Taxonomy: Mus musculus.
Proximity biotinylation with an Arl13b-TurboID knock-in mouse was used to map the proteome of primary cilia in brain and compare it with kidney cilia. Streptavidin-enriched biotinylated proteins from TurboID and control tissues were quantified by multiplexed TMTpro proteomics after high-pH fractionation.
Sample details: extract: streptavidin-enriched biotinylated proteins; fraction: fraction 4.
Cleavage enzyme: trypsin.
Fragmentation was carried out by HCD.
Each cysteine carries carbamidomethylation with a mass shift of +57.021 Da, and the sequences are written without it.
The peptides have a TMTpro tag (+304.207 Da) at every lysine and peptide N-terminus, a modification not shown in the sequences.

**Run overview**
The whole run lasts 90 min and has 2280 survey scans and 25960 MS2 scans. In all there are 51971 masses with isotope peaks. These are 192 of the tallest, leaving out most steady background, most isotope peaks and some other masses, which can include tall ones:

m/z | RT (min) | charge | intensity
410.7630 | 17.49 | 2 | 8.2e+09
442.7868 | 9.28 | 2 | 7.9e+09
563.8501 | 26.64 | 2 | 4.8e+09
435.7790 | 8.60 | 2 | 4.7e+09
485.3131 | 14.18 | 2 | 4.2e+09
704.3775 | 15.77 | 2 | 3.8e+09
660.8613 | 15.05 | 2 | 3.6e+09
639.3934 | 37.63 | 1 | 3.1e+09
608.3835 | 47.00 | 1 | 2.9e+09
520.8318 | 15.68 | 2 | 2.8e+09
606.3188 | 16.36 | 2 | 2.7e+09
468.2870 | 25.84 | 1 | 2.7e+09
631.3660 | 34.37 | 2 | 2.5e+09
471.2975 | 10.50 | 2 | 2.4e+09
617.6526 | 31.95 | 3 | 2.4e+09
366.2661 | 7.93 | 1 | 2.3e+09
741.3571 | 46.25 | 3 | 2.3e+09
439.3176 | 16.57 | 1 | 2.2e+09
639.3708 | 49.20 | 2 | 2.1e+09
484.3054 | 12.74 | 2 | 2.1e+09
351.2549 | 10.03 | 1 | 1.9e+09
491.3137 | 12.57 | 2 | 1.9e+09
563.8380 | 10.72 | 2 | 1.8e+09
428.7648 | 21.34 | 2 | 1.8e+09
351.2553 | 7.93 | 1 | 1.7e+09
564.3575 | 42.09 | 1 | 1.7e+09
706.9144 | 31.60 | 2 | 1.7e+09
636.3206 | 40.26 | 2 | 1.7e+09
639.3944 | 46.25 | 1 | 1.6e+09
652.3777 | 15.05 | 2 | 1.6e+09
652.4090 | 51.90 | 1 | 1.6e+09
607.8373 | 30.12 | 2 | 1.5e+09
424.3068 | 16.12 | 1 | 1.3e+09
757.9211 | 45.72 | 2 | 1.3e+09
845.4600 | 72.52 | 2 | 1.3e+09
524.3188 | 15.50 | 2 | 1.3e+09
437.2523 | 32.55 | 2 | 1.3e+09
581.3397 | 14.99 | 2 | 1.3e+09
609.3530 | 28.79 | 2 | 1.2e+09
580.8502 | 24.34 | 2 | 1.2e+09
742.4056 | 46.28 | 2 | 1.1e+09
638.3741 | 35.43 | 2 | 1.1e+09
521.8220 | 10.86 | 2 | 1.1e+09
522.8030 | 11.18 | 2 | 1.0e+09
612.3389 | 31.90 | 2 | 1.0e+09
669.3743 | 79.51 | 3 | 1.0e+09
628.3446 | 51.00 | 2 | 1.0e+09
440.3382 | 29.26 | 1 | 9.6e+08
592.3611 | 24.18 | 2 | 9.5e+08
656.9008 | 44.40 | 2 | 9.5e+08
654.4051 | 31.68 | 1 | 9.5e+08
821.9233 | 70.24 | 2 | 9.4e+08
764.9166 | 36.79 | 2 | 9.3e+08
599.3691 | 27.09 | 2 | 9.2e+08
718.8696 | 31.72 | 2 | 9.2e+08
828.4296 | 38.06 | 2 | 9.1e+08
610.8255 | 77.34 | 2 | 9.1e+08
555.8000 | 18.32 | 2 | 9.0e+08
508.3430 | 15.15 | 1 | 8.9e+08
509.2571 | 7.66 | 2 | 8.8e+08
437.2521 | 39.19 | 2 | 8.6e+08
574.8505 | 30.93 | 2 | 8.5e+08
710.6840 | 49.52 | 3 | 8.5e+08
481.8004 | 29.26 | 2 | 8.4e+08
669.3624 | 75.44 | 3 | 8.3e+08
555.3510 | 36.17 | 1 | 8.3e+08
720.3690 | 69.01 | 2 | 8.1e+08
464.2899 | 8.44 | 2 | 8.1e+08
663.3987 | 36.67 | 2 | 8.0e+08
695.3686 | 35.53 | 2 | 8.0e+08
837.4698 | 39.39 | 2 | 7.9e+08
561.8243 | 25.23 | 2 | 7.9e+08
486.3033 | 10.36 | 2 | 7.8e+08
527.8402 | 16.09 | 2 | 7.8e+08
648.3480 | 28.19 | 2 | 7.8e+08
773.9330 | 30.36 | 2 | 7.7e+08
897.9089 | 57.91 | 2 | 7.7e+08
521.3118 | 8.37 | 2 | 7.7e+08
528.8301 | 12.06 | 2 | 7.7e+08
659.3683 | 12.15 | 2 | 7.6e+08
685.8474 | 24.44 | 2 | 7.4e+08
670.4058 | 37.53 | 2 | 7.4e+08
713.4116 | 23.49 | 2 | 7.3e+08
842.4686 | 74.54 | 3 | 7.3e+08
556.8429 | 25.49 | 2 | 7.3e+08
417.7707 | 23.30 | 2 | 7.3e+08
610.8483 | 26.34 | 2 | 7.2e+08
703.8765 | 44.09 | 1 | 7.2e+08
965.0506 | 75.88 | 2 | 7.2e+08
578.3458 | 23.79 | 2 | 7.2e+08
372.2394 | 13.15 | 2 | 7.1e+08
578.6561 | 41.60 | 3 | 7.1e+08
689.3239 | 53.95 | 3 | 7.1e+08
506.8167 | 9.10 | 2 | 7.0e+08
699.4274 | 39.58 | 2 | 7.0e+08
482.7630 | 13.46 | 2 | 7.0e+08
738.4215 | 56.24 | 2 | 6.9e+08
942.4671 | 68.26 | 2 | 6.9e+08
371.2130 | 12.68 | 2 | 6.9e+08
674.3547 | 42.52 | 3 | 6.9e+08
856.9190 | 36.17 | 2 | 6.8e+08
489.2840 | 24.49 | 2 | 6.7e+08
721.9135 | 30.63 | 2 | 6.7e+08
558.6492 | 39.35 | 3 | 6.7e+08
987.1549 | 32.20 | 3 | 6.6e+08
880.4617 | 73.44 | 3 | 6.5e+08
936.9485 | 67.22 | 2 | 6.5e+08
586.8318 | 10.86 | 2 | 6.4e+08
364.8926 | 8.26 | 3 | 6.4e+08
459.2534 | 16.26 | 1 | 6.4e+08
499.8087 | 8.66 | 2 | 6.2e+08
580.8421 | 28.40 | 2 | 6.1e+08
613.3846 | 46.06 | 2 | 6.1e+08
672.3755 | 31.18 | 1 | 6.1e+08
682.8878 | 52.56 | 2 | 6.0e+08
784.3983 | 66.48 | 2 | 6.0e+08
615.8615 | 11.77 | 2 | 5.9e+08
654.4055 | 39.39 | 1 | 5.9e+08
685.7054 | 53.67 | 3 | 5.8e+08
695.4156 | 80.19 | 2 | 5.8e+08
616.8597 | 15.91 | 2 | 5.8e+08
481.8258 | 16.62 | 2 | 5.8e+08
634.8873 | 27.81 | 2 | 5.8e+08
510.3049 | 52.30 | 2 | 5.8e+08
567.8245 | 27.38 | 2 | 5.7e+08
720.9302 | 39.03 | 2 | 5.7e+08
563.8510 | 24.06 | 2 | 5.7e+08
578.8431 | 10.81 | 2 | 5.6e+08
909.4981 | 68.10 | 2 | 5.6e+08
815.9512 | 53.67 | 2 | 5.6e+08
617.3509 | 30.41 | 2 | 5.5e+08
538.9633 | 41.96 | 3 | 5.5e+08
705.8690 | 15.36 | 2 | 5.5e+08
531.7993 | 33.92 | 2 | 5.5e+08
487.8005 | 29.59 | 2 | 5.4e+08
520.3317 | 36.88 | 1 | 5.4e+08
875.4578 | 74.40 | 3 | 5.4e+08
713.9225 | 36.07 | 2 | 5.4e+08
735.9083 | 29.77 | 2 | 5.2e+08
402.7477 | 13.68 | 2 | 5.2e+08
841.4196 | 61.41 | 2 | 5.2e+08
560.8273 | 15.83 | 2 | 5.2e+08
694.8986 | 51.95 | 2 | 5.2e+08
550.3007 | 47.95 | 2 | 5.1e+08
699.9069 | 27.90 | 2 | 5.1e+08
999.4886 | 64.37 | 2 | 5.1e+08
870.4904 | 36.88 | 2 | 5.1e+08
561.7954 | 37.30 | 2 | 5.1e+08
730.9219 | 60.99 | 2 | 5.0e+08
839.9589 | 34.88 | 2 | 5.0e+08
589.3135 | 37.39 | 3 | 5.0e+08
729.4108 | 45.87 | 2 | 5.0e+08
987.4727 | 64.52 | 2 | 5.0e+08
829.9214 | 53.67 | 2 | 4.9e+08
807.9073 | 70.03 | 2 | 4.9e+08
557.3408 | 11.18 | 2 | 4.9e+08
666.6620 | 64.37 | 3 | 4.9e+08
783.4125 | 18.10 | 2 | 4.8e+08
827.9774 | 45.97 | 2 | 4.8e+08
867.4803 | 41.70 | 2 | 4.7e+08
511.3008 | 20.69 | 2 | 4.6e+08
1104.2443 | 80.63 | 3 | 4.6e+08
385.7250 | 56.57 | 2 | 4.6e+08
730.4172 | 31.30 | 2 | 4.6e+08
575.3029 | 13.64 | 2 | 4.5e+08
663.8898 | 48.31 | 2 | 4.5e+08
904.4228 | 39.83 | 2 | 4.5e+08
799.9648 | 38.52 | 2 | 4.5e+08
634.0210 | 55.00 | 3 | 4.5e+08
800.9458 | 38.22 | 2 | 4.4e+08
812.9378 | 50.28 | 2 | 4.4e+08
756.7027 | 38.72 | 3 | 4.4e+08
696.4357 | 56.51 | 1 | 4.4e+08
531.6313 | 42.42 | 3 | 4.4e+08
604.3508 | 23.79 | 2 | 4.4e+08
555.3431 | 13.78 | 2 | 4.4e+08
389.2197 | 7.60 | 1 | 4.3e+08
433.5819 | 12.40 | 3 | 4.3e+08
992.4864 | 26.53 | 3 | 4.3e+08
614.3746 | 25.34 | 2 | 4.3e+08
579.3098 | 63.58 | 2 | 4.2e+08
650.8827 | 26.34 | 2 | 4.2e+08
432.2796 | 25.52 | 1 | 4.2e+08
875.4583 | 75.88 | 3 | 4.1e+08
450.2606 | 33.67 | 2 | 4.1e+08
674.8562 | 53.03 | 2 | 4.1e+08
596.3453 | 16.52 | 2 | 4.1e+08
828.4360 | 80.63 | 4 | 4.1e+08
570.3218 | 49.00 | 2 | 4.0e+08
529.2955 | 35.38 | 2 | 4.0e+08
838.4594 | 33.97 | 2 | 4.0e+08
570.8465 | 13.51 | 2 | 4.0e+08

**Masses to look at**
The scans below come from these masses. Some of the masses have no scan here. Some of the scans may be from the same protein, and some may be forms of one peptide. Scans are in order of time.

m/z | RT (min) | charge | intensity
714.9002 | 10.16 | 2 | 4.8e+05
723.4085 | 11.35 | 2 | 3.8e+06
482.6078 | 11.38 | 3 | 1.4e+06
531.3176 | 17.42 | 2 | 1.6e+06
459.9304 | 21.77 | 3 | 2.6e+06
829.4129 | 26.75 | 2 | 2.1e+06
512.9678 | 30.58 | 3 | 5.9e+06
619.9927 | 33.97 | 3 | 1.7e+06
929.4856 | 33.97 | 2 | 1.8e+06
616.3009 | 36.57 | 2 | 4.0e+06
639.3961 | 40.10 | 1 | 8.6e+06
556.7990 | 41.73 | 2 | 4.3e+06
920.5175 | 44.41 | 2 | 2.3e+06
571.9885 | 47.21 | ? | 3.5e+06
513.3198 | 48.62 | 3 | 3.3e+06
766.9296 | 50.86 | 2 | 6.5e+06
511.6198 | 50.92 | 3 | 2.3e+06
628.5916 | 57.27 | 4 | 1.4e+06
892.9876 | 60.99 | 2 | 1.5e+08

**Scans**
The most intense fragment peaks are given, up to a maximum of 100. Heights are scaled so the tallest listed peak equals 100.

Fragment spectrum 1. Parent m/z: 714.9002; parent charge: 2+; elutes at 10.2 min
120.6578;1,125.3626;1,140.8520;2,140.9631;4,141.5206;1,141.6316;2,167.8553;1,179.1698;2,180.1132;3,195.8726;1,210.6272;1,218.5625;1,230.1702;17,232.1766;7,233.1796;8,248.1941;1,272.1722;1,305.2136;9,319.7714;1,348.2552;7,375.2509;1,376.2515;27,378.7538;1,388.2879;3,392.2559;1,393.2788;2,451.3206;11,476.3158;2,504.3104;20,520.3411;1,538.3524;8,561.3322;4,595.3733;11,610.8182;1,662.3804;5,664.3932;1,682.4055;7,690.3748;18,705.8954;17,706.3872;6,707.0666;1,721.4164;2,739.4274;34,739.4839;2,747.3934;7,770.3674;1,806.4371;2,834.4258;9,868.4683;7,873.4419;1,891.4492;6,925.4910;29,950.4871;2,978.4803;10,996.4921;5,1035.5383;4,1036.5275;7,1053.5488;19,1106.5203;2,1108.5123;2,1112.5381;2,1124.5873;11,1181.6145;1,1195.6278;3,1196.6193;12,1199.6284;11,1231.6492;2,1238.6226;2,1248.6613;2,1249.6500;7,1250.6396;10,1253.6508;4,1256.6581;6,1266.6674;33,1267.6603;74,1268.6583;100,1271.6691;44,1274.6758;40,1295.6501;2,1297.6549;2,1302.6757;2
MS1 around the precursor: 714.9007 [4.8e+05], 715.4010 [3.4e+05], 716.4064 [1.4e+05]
Peak labels:
- y5, 739.43
- y7, 925.49
- b1, 376.25
- b2, 504.31
- y8, 1053.55
- b4, 690.37
- prec-H2O(2+), 705.90
- y3, 595.37
- y1, 451.32
- b8, 978.48
- whole tag, 305.21
- b6, 834.43
- y2, 538.35
- y4, 682.41
- y6, 868.47
- y8-NH3, 1036.53
- b5, 747.39
- a1, 348.26
- prec-NH3(2+), 706.39
- b7, 891.45
- a4, 662.38
- y8-H2O, 1035.54
- b3, 561.33
- a2, 476.32
- a6, 806.44
- y5-H2O, 721.42
- a8, 950.49
- b7-H2O, 873.44
- y2-H2O, 520.34
- y4-H2O, 664.39
Likeliest peptide: AQGEGSGSK (confidence 99%)
From: E3 ubiquitin-protein ligase ZNF598 (Znf598, Q80YR4)

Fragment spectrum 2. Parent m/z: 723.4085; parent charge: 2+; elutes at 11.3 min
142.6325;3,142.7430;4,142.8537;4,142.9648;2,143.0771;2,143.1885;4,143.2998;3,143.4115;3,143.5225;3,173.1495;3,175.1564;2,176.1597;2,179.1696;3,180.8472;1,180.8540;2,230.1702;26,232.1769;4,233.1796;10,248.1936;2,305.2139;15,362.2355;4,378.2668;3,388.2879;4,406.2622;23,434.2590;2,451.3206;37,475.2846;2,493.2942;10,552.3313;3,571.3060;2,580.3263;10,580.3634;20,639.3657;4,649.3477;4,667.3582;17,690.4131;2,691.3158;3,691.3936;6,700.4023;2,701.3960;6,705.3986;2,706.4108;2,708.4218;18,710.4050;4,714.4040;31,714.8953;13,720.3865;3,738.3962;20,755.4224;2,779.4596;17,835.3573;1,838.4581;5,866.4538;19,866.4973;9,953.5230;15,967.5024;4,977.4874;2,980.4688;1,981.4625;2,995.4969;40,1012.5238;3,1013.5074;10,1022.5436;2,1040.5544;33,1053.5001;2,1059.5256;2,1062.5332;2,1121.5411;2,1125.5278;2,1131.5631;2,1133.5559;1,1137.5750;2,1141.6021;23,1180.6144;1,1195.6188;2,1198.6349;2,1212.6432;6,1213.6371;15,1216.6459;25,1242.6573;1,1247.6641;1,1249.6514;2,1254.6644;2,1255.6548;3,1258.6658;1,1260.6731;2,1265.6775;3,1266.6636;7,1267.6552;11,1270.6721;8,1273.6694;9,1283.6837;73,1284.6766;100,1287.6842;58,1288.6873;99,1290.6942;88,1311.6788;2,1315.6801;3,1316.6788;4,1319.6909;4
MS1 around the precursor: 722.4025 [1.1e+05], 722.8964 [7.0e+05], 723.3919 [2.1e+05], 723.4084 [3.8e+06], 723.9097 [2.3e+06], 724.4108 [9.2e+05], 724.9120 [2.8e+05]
Peak labels:
- b7, 995.50
- y1, 451.32
- y7, 1040.55
- prec-H2O(2+), 714.40
- b1, 406.26
- y2, 580.36
- b5, 738.40
- b6, 866.45
- y3, 708.42
- y4, 779.46
- b4, 667.36
- whole tag, 305.21
- y6, 953.52
- prec-NH3(2+), 714.90
- b2, 493.29
- b3, 580.33
- y5, 866.50
- y3-NH3, 691.39
- a6, 838.46
- a5, 710.41
- a7, 967.50
- a4, 639.37
- b4-H2O, 649.35
- a1, 378.27
- a3, 552.33
- b5-H2O, 720.39
- y3-H2O, 690.41
- b2-H2O, 475.28
- y7-H2O, 1022.54
- b7-H2O, 977.49
Likeliest peptide: TSSSAQEK (confidence 99%)
From: Protein bassoon (Bsn, O88737)

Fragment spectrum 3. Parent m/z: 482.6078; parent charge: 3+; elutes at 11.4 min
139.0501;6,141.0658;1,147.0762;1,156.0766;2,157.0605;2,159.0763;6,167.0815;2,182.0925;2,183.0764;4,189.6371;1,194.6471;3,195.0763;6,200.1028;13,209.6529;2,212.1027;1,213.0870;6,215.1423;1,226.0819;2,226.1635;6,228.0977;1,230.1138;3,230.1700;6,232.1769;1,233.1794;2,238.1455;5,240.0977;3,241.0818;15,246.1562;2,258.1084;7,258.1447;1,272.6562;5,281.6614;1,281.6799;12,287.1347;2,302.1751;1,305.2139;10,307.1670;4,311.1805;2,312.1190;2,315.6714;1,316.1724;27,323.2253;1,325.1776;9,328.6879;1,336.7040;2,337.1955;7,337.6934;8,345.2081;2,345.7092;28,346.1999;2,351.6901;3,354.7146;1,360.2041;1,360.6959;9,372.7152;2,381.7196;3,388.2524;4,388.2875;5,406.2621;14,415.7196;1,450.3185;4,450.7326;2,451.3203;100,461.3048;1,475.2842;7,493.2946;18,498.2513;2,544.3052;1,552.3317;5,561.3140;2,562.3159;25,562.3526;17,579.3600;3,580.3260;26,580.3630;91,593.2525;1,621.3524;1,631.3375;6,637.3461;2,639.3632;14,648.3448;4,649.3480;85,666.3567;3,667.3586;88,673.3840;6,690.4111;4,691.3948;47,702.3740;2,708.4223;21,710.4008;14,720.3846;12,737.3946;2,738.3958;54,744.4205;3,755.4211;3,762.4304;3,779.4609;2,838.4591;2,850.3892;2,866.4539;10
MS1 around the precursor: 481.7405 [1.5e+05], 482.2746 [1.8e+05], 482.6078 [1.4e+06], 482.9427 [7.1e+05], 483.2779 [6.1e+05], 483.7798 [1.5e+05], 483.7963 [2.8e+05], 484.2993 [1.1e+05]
Same neutral mass as scan 2, at another charge and at about the same time. Shared peaks include scan 2's b3, b4, b5, b6, y1, y2, y3 and y4.
Peak labels:
- y1, 451.32
- y2, 580.36
- b4, 667.36
- b4-H2O, 649.35
- b5, 738.40
- y3-NH3, 691.39
- y3-H2O(2+), 345.71
- b3, 580.33
- b3-H2O, 562.32
- y3, 708.42
- b2, 493.29
- y2-H2O, 562.35
- b1, 406.26
- a5, 710.40
- a4, 639.36
- int(AQ), 200.10
- b5-H2O, 720.38
- y2-H2O(2+), 281.68
- b6, 866.45
- whole tag, 305.21
- b2-H2O, 475.28
- int(QE), 258.11
- int(SA), 159.08
- y1(2+), 226.16
- a3, 552.33
- y3-H2O, 690.41
- int(QE-H2O), 240.10
- y4-NH3, 762.43
- y4-NH3(2+), 381.72
- int(QE-CO), 230.11
- y4, 779.46
- y3-NH3(2+), 346.20
- a6, 838.46
- int(SAQ), 287.13
- y3(2+), 354.71
- int(SA-H2O), 141.07
Likeliest peptide: TSSSAQEK (confidence 99%)
From: Protein bassoon (Bsn, O88737)

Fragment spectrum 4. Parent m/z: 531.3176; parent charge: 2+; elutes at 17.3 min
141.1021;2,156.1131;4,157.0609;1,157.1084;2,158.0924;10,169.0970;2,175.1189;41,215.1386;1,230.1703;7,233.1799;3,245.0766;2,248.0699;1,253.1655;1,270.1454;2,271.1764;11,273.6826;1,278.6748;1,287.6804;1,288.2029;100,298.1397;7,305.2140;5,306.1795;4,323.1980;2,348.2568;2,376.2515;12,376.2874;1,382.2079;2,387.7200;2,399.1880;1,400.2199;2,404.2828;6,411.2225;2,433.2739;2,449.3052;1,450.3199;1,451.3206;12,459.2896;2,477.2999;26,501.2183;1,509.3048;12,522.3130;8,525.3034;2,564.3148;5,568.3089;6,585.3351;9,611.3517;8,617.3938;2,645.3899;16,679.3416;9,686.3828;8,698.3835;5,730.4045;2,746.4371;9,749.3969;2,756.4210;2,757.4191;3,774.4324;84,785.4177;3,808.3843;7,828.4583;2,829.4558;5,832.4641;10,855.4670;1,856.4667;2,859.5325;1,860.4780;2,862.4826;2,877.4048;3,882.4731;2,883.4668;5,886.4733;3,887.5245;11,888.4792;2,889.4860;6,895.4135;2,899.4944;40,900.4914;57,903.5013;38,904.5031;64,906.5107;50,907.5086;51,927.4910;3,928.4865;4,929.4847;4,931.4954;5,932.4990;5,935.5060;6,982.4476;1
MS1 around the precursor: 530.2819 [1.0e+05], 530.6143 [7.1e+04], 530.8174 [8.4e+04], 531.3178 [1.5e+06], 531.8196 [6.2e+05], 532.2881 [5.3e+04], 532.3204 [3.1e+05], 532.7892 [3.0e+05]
Peak labels:
- y2, 288.20
- b5, 774.43
- y1, 175.12
- b2, 477.30
- b4, 645.39
- b1, 376.25
- y2-NH3, 271.18
- y1-NH3, 158.09
- y5, 585.34
- a5, 746.44
- prec-H2O(2+), 522.31
- y6, 686.38
- int(PAE), 298.14
- y5-NH3, 568.31
- whole tag, 305.21
- a4, 617.39
- b2-H2O, 459.29
- int(PAEL), 411.22
- b5-H2O, 756.42
- a1, 348.26
- y1-H2O, 157.11
- int(TPA), 270.15
- y3-NH3, 400.22
- int(TPAE), 399.19
- a2, 449.31
Likeliest peptide: ATPAELR (confidence 95%)
From: Protein bassoon (Bsn, O88737)

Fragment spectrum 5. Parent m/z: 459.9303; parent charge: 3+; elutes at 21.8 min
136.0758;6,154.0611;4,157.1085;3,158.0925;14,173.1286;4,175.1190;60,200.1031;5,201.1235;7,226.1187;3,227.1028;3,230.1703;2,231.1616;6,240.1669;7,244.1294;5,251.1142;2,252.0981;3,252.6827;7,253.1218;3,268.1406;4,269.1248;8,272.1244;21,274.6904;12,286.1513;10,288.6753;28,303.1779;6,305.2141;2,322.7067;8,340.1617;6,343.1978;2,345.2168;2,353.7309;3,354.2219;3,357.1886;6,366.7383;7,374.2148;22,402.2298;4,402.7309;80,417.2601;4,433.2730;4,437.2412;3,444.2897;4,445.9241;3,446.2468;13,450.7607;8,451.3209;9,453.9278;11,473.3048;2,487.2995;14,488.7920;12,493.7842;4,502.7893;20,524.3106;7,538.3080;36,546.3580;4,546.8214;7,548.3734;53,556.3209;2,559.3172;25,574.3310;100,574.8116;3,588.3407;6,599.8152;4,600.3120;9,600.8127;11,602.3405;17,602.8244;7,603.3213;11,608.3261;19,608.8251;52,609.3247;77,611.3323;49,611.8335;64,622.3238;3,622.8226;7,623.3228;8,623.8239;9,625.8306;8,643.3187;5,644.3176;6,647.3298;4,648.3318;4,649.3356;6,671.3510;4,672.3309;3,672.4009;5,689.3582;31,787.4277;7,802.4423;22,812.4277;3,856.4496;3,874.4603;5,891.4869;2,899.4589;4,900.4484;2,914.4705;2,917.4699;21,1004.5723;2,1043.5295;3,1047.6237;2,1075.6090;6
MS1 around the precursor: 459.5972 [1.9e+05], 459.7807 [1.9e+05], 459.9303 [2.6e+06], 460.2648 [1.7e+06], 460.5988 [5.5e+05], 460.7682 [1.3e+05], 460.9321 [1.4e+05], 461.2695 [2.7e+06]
Peak labels:
- y5, 574.33
- b4(2+), 402.73
- y1, 175.12
- b7(2+), 538.31
- y6, 689.36
- b2(2+), 288.68
- b2-NH3, 559.32
- y3, 374.21
- y7, 802.44
- y8, 917.47
- b6(2+), 502.79
- b8(2+), 602.34
- y1-NH3, 158.09
- y4, 487.30
- b5(2+), 446.25
- prec-H2O(3+), 453.93
- y2-NH3, 286.15
- b4-NH3, 787.43
- int(SL), 201.12
- y2, 303.18
- y3-NH3, 357.19
- b1(2+), 231.16
- b7, 1075.61
- b3-NH3, 672.40
- b5-NH3, 874.46
- int(AQ), 200.10
- b6-H2O(2+), 493.78
- int(SL-CO), 173.13
- y6-H2O, 671.35
- y8-H2O, 899.46
- y6-NH3, 672.33
- b5-H2O(2+), 437.24
- y1-H2O, 157.11
- y5-H2O, 556.32
- b5, 891.49
- whole tag, 305.21
- y8-NH3, 900.45
- b6, 1004.57
- b3(2+), 345.22
Likeliest peptide: RDIDSLAQR (confidence 99%)
From: Protein ERGIC-53 (Lman1, Q9D0F3)

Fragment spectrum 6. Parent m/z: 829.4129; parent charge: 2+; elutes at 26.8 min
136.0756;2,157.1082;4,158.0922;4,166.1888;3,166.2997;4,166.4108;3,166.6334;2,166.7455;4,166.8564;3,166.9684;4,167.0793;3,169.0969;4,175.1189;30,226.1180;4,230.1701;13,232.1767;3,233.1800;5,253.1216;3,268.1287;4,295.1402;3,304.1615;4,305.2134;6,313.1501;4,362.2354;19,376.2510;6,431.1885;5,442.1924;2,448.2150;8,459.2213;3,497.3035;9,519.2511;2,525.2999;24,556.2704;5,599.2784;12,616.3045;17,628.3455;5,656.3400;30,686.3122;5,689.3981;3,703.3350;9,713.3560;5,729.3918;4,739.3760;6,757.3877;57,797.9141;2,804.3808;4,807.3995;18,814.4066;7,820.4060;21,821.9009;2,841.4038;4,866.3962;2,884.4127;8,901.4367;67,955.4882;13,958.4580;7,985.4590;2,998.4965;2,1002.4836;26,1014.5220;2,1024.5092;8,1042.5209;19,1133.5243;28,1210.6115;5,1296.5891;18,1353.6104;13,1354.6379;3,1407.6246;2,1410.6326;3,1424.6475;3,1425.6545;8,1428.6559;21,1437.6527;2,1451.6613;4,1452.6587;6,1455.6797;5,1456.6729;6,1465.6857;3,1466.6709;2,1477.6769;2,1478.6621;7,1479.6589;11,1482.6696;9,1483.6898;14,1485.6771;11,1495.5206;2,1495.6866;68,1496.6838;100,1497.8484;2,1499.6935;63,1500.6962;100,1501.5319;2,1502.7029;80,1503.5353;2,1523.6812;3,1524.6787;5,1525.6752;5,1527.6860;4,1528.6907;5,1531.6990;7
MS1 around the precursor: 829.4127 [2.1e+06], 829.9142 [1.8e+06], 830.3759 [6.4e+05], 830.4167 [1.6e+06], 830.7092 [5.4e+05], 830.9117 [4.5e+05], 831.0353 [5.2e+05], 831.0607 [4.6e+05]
Peak labels:
- y9, 901.44
- b4, 757.39
- y1, 175.12
- b3, 656.34
- y11, 1133.52
- y10, 1002.48
- b2, 525.30
- prec-H2O(2+), 820.41
- b7, 1042.52
- b1, 362.24
- y12, 1296.59
- y6, 616.30
- b6, 955.49
- y6-NH3, 599.28
- y7, 703.34
- a2, 497.30
- y9-NH3, 884.41
- y4, 448.22
- b7-H2O, 1024.51
- b4-H2O, 739.38
- whole tag, 305.21
- b9, 1210.61
- y4-NH3, 431.19
- a3, 628.35
- y7-NH3, 686.31
- a4, 729.39
- int(SPAG), 313.15
- int(PA), 169.10
- y1-NH3, 158.09
- y8, 804.38
- y1-H2O, 157.11
- y2, 304.16
- int(PAG), 226.12
- b12-H2O, 1465.69
- a7, 1014.52
- int(PAGSE), 442.19
- imm Y, 136.08
- y5, 519.25
- y10-NH3, 985.46
Likeliest peptide: GYMTPTSPAGSER (confidence 99%)
From: Protein bassoon (Bsn, O88737)

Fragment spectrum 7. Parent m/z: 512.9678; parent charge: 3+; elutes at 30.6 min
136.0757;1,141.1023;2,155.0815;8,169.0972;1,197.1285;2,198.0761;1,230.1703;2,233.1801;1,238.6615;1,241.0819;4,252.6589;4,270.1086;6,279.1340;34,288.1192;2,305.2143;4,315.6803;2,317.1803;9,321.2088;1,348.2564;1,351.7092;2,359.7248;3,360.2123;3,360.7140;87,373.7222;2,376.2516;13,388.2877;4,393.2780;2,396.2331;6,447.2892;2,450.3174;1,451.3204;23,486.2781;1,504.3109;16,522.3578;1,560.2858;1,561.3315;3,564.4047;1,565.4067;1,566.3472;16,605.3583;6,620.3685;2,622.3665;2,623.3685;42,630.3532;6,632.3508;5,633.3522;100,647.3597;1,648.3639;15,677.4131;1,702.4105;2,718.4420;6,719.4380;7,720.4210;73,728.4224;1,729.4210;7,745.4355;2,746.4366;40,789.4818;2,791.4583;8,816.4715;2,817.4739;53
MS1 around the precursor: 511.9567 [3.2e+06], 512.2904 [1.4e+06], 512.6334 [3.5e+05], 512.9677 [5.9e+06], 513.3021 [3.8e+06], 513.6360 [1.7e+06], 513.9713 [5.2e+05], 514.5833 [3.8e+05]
Peak labels:
- b3, 633.35
- y4(2+), 360.71
- y4, 720.42
- b5, 817.47
- y3, 623.37
- b4, 746.44
- y1, 451.32
- y2, 566.35
- b2, 504.31
- b1, 376.25
- int(PG), 155.08
- y5, 791.46
- y5(2+), 396.23
- a4, 718.44
- a3, 605.36
- int(PGD), 270.11
- whole tag, 305.21
- a5, 789.48
- int(AP-CO), 141.10
- y4-H2O(2+), 351.71
- y4-H2O, 702.41
- a1, 348.26
- int(AP), 169.10
- b4-H2O, 728.42
Likeliest peptide: AQEIAPGDK (confidence 99%)
From: Peptidyl-prolyl cis-trans isomerase D (Ppid, Q9CR16)

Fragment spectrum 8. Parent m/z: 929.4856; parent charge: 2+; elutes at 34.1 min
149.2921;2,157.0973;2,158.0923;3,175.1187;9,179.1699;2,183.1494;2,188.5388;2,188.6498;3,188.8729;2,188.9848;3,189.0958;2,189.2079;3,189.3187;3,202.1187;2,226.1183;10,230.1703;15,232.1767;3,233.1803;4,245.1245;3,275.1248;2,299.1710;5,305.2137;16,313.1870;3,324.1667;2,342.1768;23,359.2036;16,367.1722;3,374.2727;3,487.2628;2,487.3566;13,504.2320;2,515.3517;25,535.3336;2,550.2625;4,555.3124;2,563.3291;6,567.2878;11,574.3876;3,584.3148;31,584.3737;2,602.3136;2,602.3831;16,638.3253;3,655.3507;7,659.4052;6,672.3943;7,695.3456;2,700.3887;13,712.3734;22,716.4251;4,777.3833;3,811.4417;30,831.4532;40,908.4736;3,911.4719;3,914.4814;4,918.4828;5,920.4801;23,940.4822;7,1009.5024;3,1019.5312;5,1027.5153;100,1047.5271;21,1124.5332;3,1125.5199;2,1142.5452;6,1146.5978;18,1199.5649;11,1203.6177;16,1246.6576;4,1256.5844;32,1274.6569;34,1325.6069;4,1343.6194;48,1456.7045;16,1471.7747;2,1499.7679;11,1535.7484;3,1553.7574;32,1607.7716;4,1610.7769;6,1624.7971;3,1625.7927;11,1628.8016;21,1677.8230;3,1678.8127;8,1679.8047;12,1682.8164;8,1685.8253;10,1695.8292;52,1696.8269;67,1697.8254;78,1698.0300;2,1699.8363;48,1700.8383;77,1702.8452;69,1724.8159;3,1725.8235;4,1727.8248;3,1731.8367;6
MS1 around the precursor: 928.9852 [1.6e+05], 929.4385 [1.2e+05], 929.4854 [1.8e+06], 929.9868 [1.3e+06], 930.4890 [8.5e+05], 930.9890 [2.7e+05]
Peak labels:
- y10, 1027.52
- y14, 1343.62
- b6, 831.45
- b11, 1274.66
- y13, 1256.58
- y5, 584.31
- y8, 811.44
- b2, 515.35
- prec-H2O(2+), 920.48
- y3-NH3, 342.18
- y7, 712.37
- b8, 1047.53
- b9, 1146.60
- y15, 1456.70
- y3, 359.20
- whole tag, 305.21
- b3, 602.38
- b10, 1203.62
- a2, 487.36
- y5-NH3, 567.29
- y12, 1199.56
- b13, 1499.77
- int(PQ), 226.12
- y1, 175.12
- y6, 655.35
- y9, 940.48
- y11, 1142.55
- b4, 659.41
- a8, 1019.53
- b7, 918.48
- b5, 716.43
- a11, 1246.66
- y14-H2O, 1325.61
- y2-NH3, 245.12
- y10-H2O, 1009.50
- y11-H2O, 1124.53
- y1-NH3, 158.09
- a3, 574.39
- a1, 374.27
- y6-NH3, 638.33
- y11-NH3, 1125.52
- y4, 487.26
- int(VG), 157.10
- y7-NH3, 695.35
- b3-H2O, 584.37
- a13, 1471.77
Likeliest peptide: PLSGGDSEVGAPQPSR (confidence 99%)
From: Protein bassoon (Bsn, O88737)

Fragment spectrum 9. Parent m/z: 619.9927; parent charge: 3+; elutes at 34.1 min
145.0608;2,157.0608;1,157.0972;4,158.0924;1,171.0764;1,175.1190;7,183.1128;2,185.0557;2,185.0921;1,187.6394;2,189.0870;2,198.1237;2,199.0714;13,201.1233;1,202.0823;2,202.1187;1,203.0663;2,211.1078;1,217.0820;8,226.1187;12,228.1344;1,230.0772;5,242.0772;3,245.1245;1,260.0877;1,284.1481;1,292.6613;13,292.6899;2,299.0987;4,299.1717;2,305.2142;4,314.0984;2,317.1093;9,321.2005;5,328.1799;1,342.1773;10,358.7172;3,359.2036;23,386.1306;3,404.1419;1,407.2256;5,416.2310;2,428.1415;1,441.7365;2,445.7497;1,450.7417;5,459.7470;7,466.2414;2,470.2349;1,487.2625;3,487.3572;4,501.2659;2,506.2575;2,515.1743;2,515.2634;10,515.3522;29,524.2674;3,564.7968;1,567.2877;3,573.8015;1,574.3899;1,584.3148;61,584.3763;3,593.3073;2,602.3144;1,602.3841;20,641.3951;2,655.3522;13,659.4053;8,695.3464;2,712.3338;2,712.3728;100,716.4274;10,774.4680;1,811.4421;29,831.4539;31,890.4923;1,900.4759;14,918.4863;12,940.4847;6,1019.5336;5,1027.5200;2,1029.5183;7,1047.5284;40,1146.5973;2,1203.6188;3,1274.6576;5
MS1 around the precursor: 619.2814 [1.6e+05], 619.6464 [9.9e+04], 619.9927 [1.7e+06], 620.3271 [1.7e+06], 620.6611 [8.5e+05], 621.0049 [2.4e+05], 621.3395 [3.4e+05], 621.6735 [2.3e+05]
The same neutral mass as scan 8, at another charge and at about the same time. Shared peaks include scan 8's y3, y4, y5, y6, y7, y8, y9 and y10.
Peak labels:
- y7, 712.37
- y5, 584.31
- b8, 1047.53
- b6, 831.45
- y8, 811.44
- b2, 515.35
- y3, 359.20
- b3, 602.38
- b7-H2O, 900.48
- y6, 655.35
- int(SE-H2O), 199.07
- y5(2+), 292.66
- b7, 918.49
- int(PQ), 226.12
- b5, 716.43
- y3-NH3, 342.18
- int(SGGD), 317.11
- b4, 659.41
- int(SE), 217.08
- y1, 175.12
- b8-H2O, 1029.52
- y9, 940.48
- int(GGD), 230.08
- b11, 1274.66
- a8, 1019.53
- int(VG), 157.10
- whole tag, 305.21
- a2, 487.36
- int(GDS-H2O), 242.08
- b10, 1203.62
- y5-NH3, 567.29
- b3-H2O, 584.38
- y4, 487.26
- y10, 1027.52
- int(PQ-CO), 198.12
- int(LS-H2O), 183.11
- int(DS), 203.07
- b9, 1146.60
- int(DS-H2O), 185.06
- int(SG), 145.06
- y7-NH3, 695.35
- int(SE-CO), 189.09
- b4-H2O, 641.40
- int(SGG), 202.08
- int(GDS), 260.09
- y1-NH3, 158.09
- y2-NH3, 245.12
- y6(2+), 328.18
- int(VGA), 228.13
- int(LS), 201.12
- a3, 574.39
- int(PS), 185.09
- y5-NH3(2+), 284.15
- y4-NH3, 470.23
- a7, 890.49
Likeliest peptide: PLSGGDSEVGAPQPSR (confidence 99%)
From: Protein bassoon (Bsn, O88737)

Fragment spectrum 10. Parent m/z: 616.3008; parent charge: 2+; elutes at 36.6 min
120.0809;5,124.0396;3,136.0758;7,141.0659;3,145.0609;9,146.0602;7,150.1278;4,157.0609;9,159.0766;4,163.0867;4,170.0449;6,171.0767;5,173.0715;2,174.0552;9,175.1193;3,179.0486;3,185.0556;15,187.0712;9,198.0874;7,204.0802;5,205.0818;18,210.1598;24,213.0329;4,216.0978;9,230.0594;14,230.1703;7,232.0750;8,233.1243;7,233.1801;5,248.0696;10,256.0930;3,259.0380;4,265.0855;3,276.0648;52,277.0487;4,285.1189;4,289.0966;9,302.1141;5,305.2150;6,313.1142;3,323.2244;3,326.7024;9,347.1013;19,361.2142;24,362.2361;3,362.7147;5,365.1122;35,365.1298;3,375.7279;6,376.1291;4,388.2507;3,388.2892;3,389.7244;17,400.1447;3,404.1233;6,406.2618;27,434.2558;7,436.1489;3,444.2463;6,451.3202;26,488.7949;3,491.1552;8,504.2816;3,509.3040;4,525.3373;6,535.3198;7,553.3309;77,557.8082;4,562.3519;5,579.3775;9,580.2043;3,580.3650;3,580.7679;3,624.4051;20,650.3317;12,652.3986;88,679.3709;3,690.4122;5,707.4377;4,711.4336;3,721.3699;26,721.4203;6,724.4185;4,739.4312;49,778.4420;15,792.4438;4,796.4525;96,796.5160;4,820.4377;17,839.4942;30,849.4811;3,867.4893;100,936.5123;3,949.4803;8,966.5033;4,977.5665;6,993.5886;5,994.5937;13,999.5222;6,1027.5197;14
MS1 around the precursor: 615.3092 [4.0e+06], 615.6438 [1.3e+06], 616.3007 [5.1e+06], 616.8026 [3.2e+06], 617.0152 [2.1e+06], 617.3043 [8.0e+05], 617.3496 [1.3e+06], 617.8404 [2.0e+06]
Peak labels:
- b6, 867.49
- b5, 796.45
- b3, 652.40
- b2, 553.33
- int(CD), 276.06
- b4, 739.43
- y3, 365.11
- a6, 839.49
- b1, 406.26
- a3, 624.41
- y3-H2O, 347.10
- y2, 205.08
- b5-H2O, 778.44
- b7, 1027.52
- int(CD-CO), 248.07
- int(SGA), 216.10
- y2-H2O, 187.07
- int(SG), 145.06
- int(GAC), 289.10
- int(AC), 232.08
- int(SGA-H2O), 198.09
- b2-H2O, 535.32
- a2, 525.34
- whole tag, 305.22
- a7, 999.52
- b4-H2O, 721.42
- int(GACD), 404.12
- imm F, 120.08
- int(AC-CO), 204.08
- int(SGAC), 376.13
- a4, 711.43
- b6-H2O, 849.48
- y6, 580.20
- y4, 436.15
Likeliest peptide: TFVSGACDA (confidence 99%)
From: Guanine nucleotide-binding protein G(I)/G(S)/G(T) subunit beta-2 (Gnb2, P62880) (or a close relative)

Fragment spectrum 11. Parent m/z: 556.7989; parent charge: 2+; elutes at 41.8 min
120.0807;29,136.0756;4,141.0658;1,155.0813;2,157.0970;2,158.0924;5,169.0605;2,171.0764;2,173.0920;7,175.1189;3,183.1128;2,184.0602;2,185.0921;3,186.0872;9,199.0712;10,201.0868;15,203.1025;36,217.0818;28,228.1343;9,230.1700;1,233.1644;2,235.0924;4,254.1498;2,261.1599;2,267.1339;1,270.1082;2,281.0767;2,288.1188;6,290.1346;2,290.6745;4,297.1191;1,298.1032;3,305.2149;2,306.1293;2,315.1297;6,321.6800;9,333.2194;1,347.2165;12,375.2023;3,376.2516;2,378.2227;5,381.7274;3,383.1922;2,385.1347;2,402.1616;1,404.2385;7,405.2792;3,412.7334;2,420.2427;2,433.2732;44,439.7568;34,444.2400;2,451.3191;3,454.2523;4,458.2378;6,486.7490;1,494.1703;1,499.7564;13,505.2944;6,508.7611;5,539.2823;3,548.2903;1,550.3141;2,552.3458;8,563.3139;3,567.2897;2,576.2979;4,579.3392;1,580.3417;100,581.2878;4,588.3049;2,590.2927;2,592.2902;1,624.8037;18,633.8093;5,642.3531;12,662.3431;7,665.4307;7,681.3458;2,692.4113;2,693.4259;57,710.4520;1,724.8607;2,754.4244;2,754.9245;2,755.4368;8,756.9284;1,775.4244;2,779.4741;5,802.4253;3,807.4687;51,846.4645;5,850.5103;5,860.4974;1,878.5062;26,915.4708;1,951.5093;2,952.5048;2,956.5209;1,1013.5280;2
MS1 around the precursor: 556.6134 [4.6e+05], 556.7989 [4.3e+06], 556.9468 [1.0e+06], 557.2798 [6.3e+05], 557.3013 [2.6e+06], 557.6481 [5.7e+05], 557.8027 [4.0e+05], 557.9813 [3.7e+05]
Peak labels:
- b2, 580.34
- b3, 693.43
- b4, 807.47
- b1, 433.27
- imm F, 120.08
- y2-H2O, 217.08
- b5, 878.51
- int(AE), 201.09
- int(LN), 228.13
- int(NA), 186.09
- a2, 552.35
- a3, 665.43
- int(AE-CO), 173.09
- int(NAE), 315.13
- y3-H2O, 288.12
- a5, 850.51
- int(NA-CO), 158.09
- a4, 779.47
- y2, 235.09
- int(FLN), 375.20
- a1, 405.28
- b2-NH3, 563.31
- int(FL), 261.16
- int(FL-CO), 233.16
- whole tag, 305.21
- y3, 306.13
- y4-H2O, 402.16
- int(NAE-H2O), 297.12
- b5-H2O, 860.50
- prec-NH3(2+), 548.29
Likeliest peptide: QFLNAES (confidence 95%)
From: Protein bassoon (Bsn, O88737)

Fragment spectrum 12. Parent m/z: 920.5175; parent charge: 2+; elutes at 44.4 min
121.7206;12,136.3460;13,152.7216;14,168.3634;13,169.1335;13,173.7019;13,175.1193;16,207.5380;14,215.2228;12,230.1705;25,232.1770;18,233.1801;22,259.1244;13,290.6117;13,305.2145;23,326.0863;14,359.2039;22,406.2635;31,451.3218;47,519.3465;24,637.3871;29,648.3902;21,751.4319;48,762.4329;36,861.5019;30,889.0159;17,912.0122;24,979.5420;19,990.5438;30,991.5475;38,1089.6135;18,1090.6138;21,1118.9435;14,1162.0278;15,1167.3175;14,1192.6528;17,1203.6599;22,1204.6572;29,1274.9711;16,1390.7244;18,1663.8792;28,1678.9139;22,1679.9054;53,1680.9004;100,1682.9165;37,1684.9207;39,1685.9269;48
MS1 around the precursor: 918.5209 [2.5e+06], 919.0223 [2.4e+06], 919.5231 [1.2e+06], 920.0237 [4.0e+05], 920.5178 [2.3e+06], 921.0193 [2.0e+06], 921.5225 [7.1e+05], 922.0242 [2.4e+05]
Peak labels:
- y4, 751.43
- y1, 451.32
- b4, 762.43
- b1, 406.26
- b5, 861.50
- b6, 990.54
- y3, 637.39
- b8 iso1, 1204.66
- prec-NH3(2+), 912.01
- b2, 519.35
- whole tag, 305.21
- b8, 1203.66
- b7 iso1, 1090.61
- b3, 648.39
- y6, 979.54
- b7, 1089.61
- y8, 1192.65
Likeliest peptide: TLENVEVNGEK (confidence 99%)
From: Peptidyl-prolyl cis-trans isomerase D (Ppid, Q9CR16)

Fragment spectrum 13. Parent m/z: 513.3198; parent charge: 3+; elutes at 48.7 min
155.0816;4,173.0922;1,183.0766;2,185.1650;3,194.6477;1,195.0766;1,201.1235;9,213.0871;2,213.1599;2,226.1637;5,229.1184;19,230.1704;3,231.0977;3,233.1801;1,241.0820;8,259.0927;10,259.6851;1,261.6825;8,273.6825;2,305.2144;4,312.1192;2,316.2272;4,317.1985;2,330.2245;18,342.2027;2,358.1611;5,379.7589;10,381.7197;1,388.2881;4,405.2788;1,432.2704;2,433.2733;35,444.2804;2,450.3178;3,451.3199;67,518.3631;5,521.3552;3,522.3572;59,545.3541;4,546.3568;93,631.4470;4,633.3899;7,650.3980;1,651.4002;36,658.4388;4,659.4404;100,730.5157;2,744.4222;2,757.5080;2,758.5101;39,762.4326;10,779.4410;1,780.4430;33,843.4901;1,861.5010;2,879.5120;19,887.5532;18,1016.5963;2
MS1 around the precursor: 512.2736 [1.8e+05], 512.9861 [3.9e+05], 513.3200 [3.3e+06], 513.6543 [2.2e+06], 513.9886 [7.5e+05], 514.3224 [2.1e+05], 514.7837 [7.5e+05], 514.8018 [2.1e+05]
Peak labels:
- b3, 659.44
- b2, 546.36
- y1, 451.32
- y2, 522.36
- b4, 758.51
- y3, 651.40
- b1, 433.27
- y4, 780.44
- int(VE), 229.12
- y5, 879.51
- b5, 887.55
- int(EE), 259.09
- y4-H2O, 762.43
- int(VE-CO), 201.12
- int(EE-H2O), 241.08
- y2(2+), 261.68
- y3-H2O, 633.39
- int(VEE), 358.16
- a2, 518.36
- y1(2+), 226.16
- a3, 631.45
- whole tag, 305.21
- int(EE-CO), 231.10
- int(IV-CO), 185.17
- y3-H2O(2+), 317.20
- int(IV), 213.16
- b6, 1016.60
- a4, 730.52
- y5-H2O, 861.50
- int(IVE), 342.20
- a1, 405.28
- y4-H2O(2+), 381.72
Likeliest peptide: QIIVEEAK (confidence 99%)
From: Cofilin-2 (Cfl2, P45591)

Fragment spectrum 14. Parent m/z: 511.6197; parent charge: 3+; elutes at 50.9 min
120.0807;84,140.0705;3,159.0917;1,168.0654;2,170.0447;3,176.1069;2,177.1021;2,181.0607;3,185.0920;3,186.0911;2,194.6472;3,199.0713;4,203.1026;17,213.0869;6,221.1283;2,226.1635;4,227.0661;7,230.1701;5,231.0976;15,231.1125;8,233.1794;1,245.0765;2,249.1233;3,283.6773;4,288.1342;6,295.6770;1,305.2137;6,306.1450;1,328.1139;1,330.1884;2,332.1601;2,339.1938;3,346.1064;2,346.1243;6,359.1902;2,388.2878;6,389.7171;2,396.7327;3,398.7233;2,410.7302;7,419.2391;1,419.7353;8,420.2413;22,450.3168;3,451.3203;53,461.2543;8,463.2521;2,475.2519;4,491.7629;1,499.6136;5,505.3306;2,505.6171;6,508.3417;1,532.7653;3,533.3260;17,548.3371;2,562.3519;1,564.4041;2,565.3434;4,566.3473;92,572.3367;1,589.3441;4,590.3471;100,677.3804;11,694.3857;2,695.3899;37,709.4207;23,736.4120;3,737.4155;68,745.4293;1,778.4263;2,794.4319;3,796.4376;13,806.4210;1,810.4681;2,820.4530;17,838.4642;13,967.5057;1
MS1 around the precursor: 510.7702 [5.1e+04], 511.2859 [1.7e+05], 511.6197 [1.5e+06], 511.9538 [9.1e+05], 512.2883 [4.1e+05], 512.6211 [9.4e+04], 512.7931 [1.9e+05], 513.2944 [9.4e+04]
Peak labels:
- b3, 590.35
- y2, 566.35
- imm F, 120.08
- b4, 737.42
- y1, 451.32
- y3, 695.39
- a4, 709.42
- b1, 420.24
- b5-H2O, 820.45
- b2, 533.33
- int(TE-CO), 203.10
- int(TE), 231.10
- b5, 838.46
- y4, 796.44
- y3-H2O, 677.38
- int(FT-H2O), 231.11
- int(ED-H2O), 227.07
- int(TE-H2O), 213.09
- prec-H2O(3+), 505.62
- int(GFT-H2O), 288.13
- whole tag, 305.21
- int(TED), 346.12
- y1(2+), 226.16
- y2(2+), 283.68
- y3-H2O(2+), 339.19
- int(FT), 249.12
- y4-H2O(2+), 389.72
- y4-H2O, 778.43
- y5-H2O(2+), 463.25
- a2, 505.33
- y2-H2O, 548.34
- y4(2+), 398.72
- int(FT-CO), 221.13
- a5, 810.47
- int(ED), 245.08
- int(GFT), 306.15
- int(TED-H2O), 328.11
- a3, 562.35
- b6, 967.51
- b3-H2O, 572.34
- y6-H2O(2+), 491.76
Likeliest peptide: DLGFTEDK (confidence 99%)
From: Protein bassoon (Bsn, O88737)

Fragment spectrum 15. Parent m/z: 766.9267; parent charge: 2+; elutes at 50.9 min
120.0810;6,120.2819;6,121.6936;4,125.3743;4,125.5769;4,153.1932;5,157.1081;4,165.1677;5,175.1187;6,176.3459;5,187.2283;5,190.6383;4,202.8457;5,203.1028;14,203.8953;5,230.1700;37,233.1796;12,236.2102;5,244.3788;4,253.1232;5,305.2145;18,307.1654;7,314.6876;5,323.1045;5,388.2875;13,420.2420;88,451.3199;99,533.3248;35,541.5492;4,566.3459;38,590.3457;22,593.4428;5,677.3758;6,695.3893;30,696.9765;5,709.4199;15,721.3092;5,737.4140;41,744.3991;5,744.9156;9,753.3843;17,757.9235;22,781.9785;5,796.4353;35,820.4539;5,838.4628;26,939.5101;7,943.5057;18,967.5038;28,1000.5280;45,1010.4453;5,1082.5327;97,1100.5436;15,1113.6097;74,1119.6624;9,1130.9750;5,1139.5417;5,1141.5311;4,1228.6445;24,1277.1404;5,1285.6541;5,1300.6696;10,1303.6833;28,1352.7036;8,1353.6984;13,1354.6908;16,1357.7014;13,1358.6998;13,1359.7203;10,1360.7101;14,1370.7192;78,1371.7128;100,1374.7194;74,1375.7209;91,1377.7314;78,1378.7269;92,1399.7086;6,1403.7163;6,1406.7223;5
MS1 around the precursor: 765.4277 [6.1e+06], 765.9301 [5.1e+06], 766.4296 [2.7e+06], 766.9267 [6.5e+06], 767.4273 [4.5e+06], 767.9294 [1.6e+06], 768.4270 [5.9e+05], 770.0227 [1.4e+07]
Same neutral mass as scan 14, at another charge and at about the same time. The peaks in common include that scan's b3, b4, b5, b6, y1, y2, y3 and y4.
Peak labels:
- y1, 451.32
- b7, 1082.53
- b1, 420.24
- y7, 1113.61
- y6, 1000.53
- b4, 737.41
- y2, 566.35
- y4, 796.44
- b2, 533.32
- y3, 695.39
- b6, 967.50
- b5, 838.46
- prec-H2O(2+), 757.92
- b3, 590.35
- y5, 943.51
- whole tag, 305.21
- a4, 709.42
- a6, 939.51
- imm F, 120.08
- y3-H2O, 677.38
- b5-H2O, 820.45
Likeliest peptide: DLGFTEDK (confidence 99%)
From: Protein bassoon (Bsn, O88737)

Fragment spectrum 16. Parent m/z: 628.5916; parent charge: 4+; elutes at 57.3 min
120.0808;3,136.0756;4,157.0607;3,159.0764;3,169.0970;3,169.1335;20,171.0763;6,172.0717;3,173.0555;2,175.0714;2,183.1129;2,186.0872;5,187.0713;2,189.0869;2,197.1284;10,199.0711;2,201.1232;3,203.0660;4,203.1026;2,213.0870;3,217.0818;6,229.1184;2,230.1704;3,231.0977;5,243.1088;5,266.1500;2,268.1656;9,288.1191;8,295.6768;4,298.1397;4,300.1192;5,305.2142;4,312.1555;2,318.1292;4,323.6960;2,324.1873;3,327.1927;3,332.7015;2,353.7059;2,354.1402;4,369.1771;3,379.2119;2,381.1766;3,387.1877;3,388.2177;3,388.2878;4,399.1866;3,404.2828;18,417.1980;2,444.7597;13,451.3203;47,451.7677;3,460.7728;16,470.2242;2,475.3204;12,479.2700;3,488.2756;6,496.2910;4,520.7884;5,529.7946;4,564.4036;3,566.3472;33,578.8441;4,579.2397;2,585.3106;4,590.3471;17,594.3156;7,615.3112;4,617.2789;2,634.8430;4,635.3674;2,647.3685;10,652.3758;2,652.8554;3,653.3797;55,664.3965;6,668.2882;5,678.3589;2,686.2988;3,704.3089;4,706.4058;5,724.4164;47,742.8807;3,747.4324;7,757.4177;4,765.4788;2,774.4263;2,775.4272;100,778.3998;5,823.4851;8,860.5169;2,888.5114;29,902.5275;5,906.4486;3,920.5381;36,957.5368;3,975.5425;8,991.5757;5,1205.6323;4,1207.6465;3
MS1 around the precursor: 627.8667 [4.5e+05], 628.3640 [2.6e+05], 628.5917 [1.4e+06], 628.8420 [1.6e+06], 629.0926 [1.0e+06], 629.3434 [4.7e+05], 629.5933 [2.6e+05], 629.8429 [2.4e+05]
Peak labels:
- b5, 775.43
- y3, 653.38
- y4, 724.42
- y1, 451.32
- y6, 920.54
- y2, 566.35
- b6, 888.51
- int(PV-CO), 169.13
- b1, 404.28
- b3, 590.35
- y6(2+), 460.77
- b2, 475.32
- b4, 647.37
- int(PV), 197.13
- int(APV), 268.17
- int(SEA), 288.12
- b7, 975.54
- y5, 823.49
- a5, 747.43
- int(SE), 217.08
- int(ST-H2O), 171.08
- y4-H2O, 706.41
- y6-H2O, 902.53
- y7, 991.58
- int(GQ), 186.09
- int(TE), 231.10
- int(STE-H2O), 300.12
- int(EAP), 298.14
- y7(2+), 496.29
- whole tag, 305.21
- b9, 1205.63
- int(STE), 318.13
- b5-H2O, 757.42
- int(SD), 203.07
- y6-H2O(2+), 451.77
- int(IS), 201.12
- y9, 1207.65
- int(AS), 159.08
- y3(2+), 327.19
- int(AP), 169.10
- int(VSEA), 387.19
- b7-H2O, 957.54
- int(TE-H2O), 213.09
- a6, 860.52
- y3-H2O, 635.37
- int(STEV), 417.20
- int(SE-H2O), 199.07
- int(PVASD), 470.22
- int(SD-CO), 175.07
- int(IS-H2O), 183.11
- int(ST), 189.09
- int(DG), 173.06
- int(EV), 229.12
- int(TE-CO), 203.10
- y4-H2O(2+), 353.71
- int(AD), 187.07
Likeliest peptide: VADGQISTEVSEAPVASDK (confidence 99%)
From: Sodium- and chloride-dependent GABA transporter 1 (Slc6a1, P31648)

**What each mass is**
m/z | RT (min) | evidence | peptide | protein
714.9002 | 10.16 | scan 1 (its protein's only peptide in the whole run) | AQGEGSGSK | Znf598 (rests on one peptide)
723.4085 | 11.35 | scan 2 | TSSSAQEK | Bsn
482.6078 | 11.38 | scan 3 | TSSSAQEK | Bsn
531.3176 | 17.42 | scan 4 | ATPAELR | Bsn
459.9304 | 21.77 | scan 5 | RDIDSLAQR | Lman1
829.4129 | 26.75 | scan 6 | GYMTPTSPAGSER | Bsn
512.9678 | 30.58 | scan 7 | AQEIAPGDK | Ppid
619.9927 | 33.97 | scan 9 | PLSGGDSEVGAPQPSR | Bsn
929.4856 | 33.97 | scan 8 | PLSGGDSEVGAPQPSR | Bsn
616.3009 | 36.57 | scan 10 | TFVSGACDA | Gnb2 (or a close relative)
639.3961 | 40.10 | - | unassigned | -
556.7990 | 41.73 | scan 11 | QFLNAES | Bsn
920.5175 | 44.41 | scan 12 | TLENVEVNGEK | Ppid
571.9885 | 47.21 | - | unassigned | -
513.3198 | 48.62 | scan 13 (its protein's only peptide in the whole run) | QIIVEEAK | Cfl2 (rests on one peptide)
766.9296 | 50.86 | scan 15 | DLGFTEDK | Bsn
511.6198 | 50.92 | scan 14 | DLGFTEDK | Bsn
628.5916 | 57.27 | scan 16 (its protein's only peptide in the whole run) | VADGQISTEVSEAPVASDK | Slc6a1 (rests on one peptide)
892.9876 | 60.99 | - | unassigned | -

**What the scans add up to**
- Scans 2, 3, 4, 6, 8, 9, 11, 14 and 15: 6 peptides of Protein bassoon (Bsn, O88737). These scans cover residues 614-621, 1288-1295, 1300-1306, 1401-1413, 1458-1473 and 1849-1855 of its 3942 residues.
- Scans 7 and 12: 2 peptides of Peptidyl-prolyl cis-trans isomerase D (Ppid, Q9CR16). These scans cover residues 161-171 and 333-341 of its 370 residues.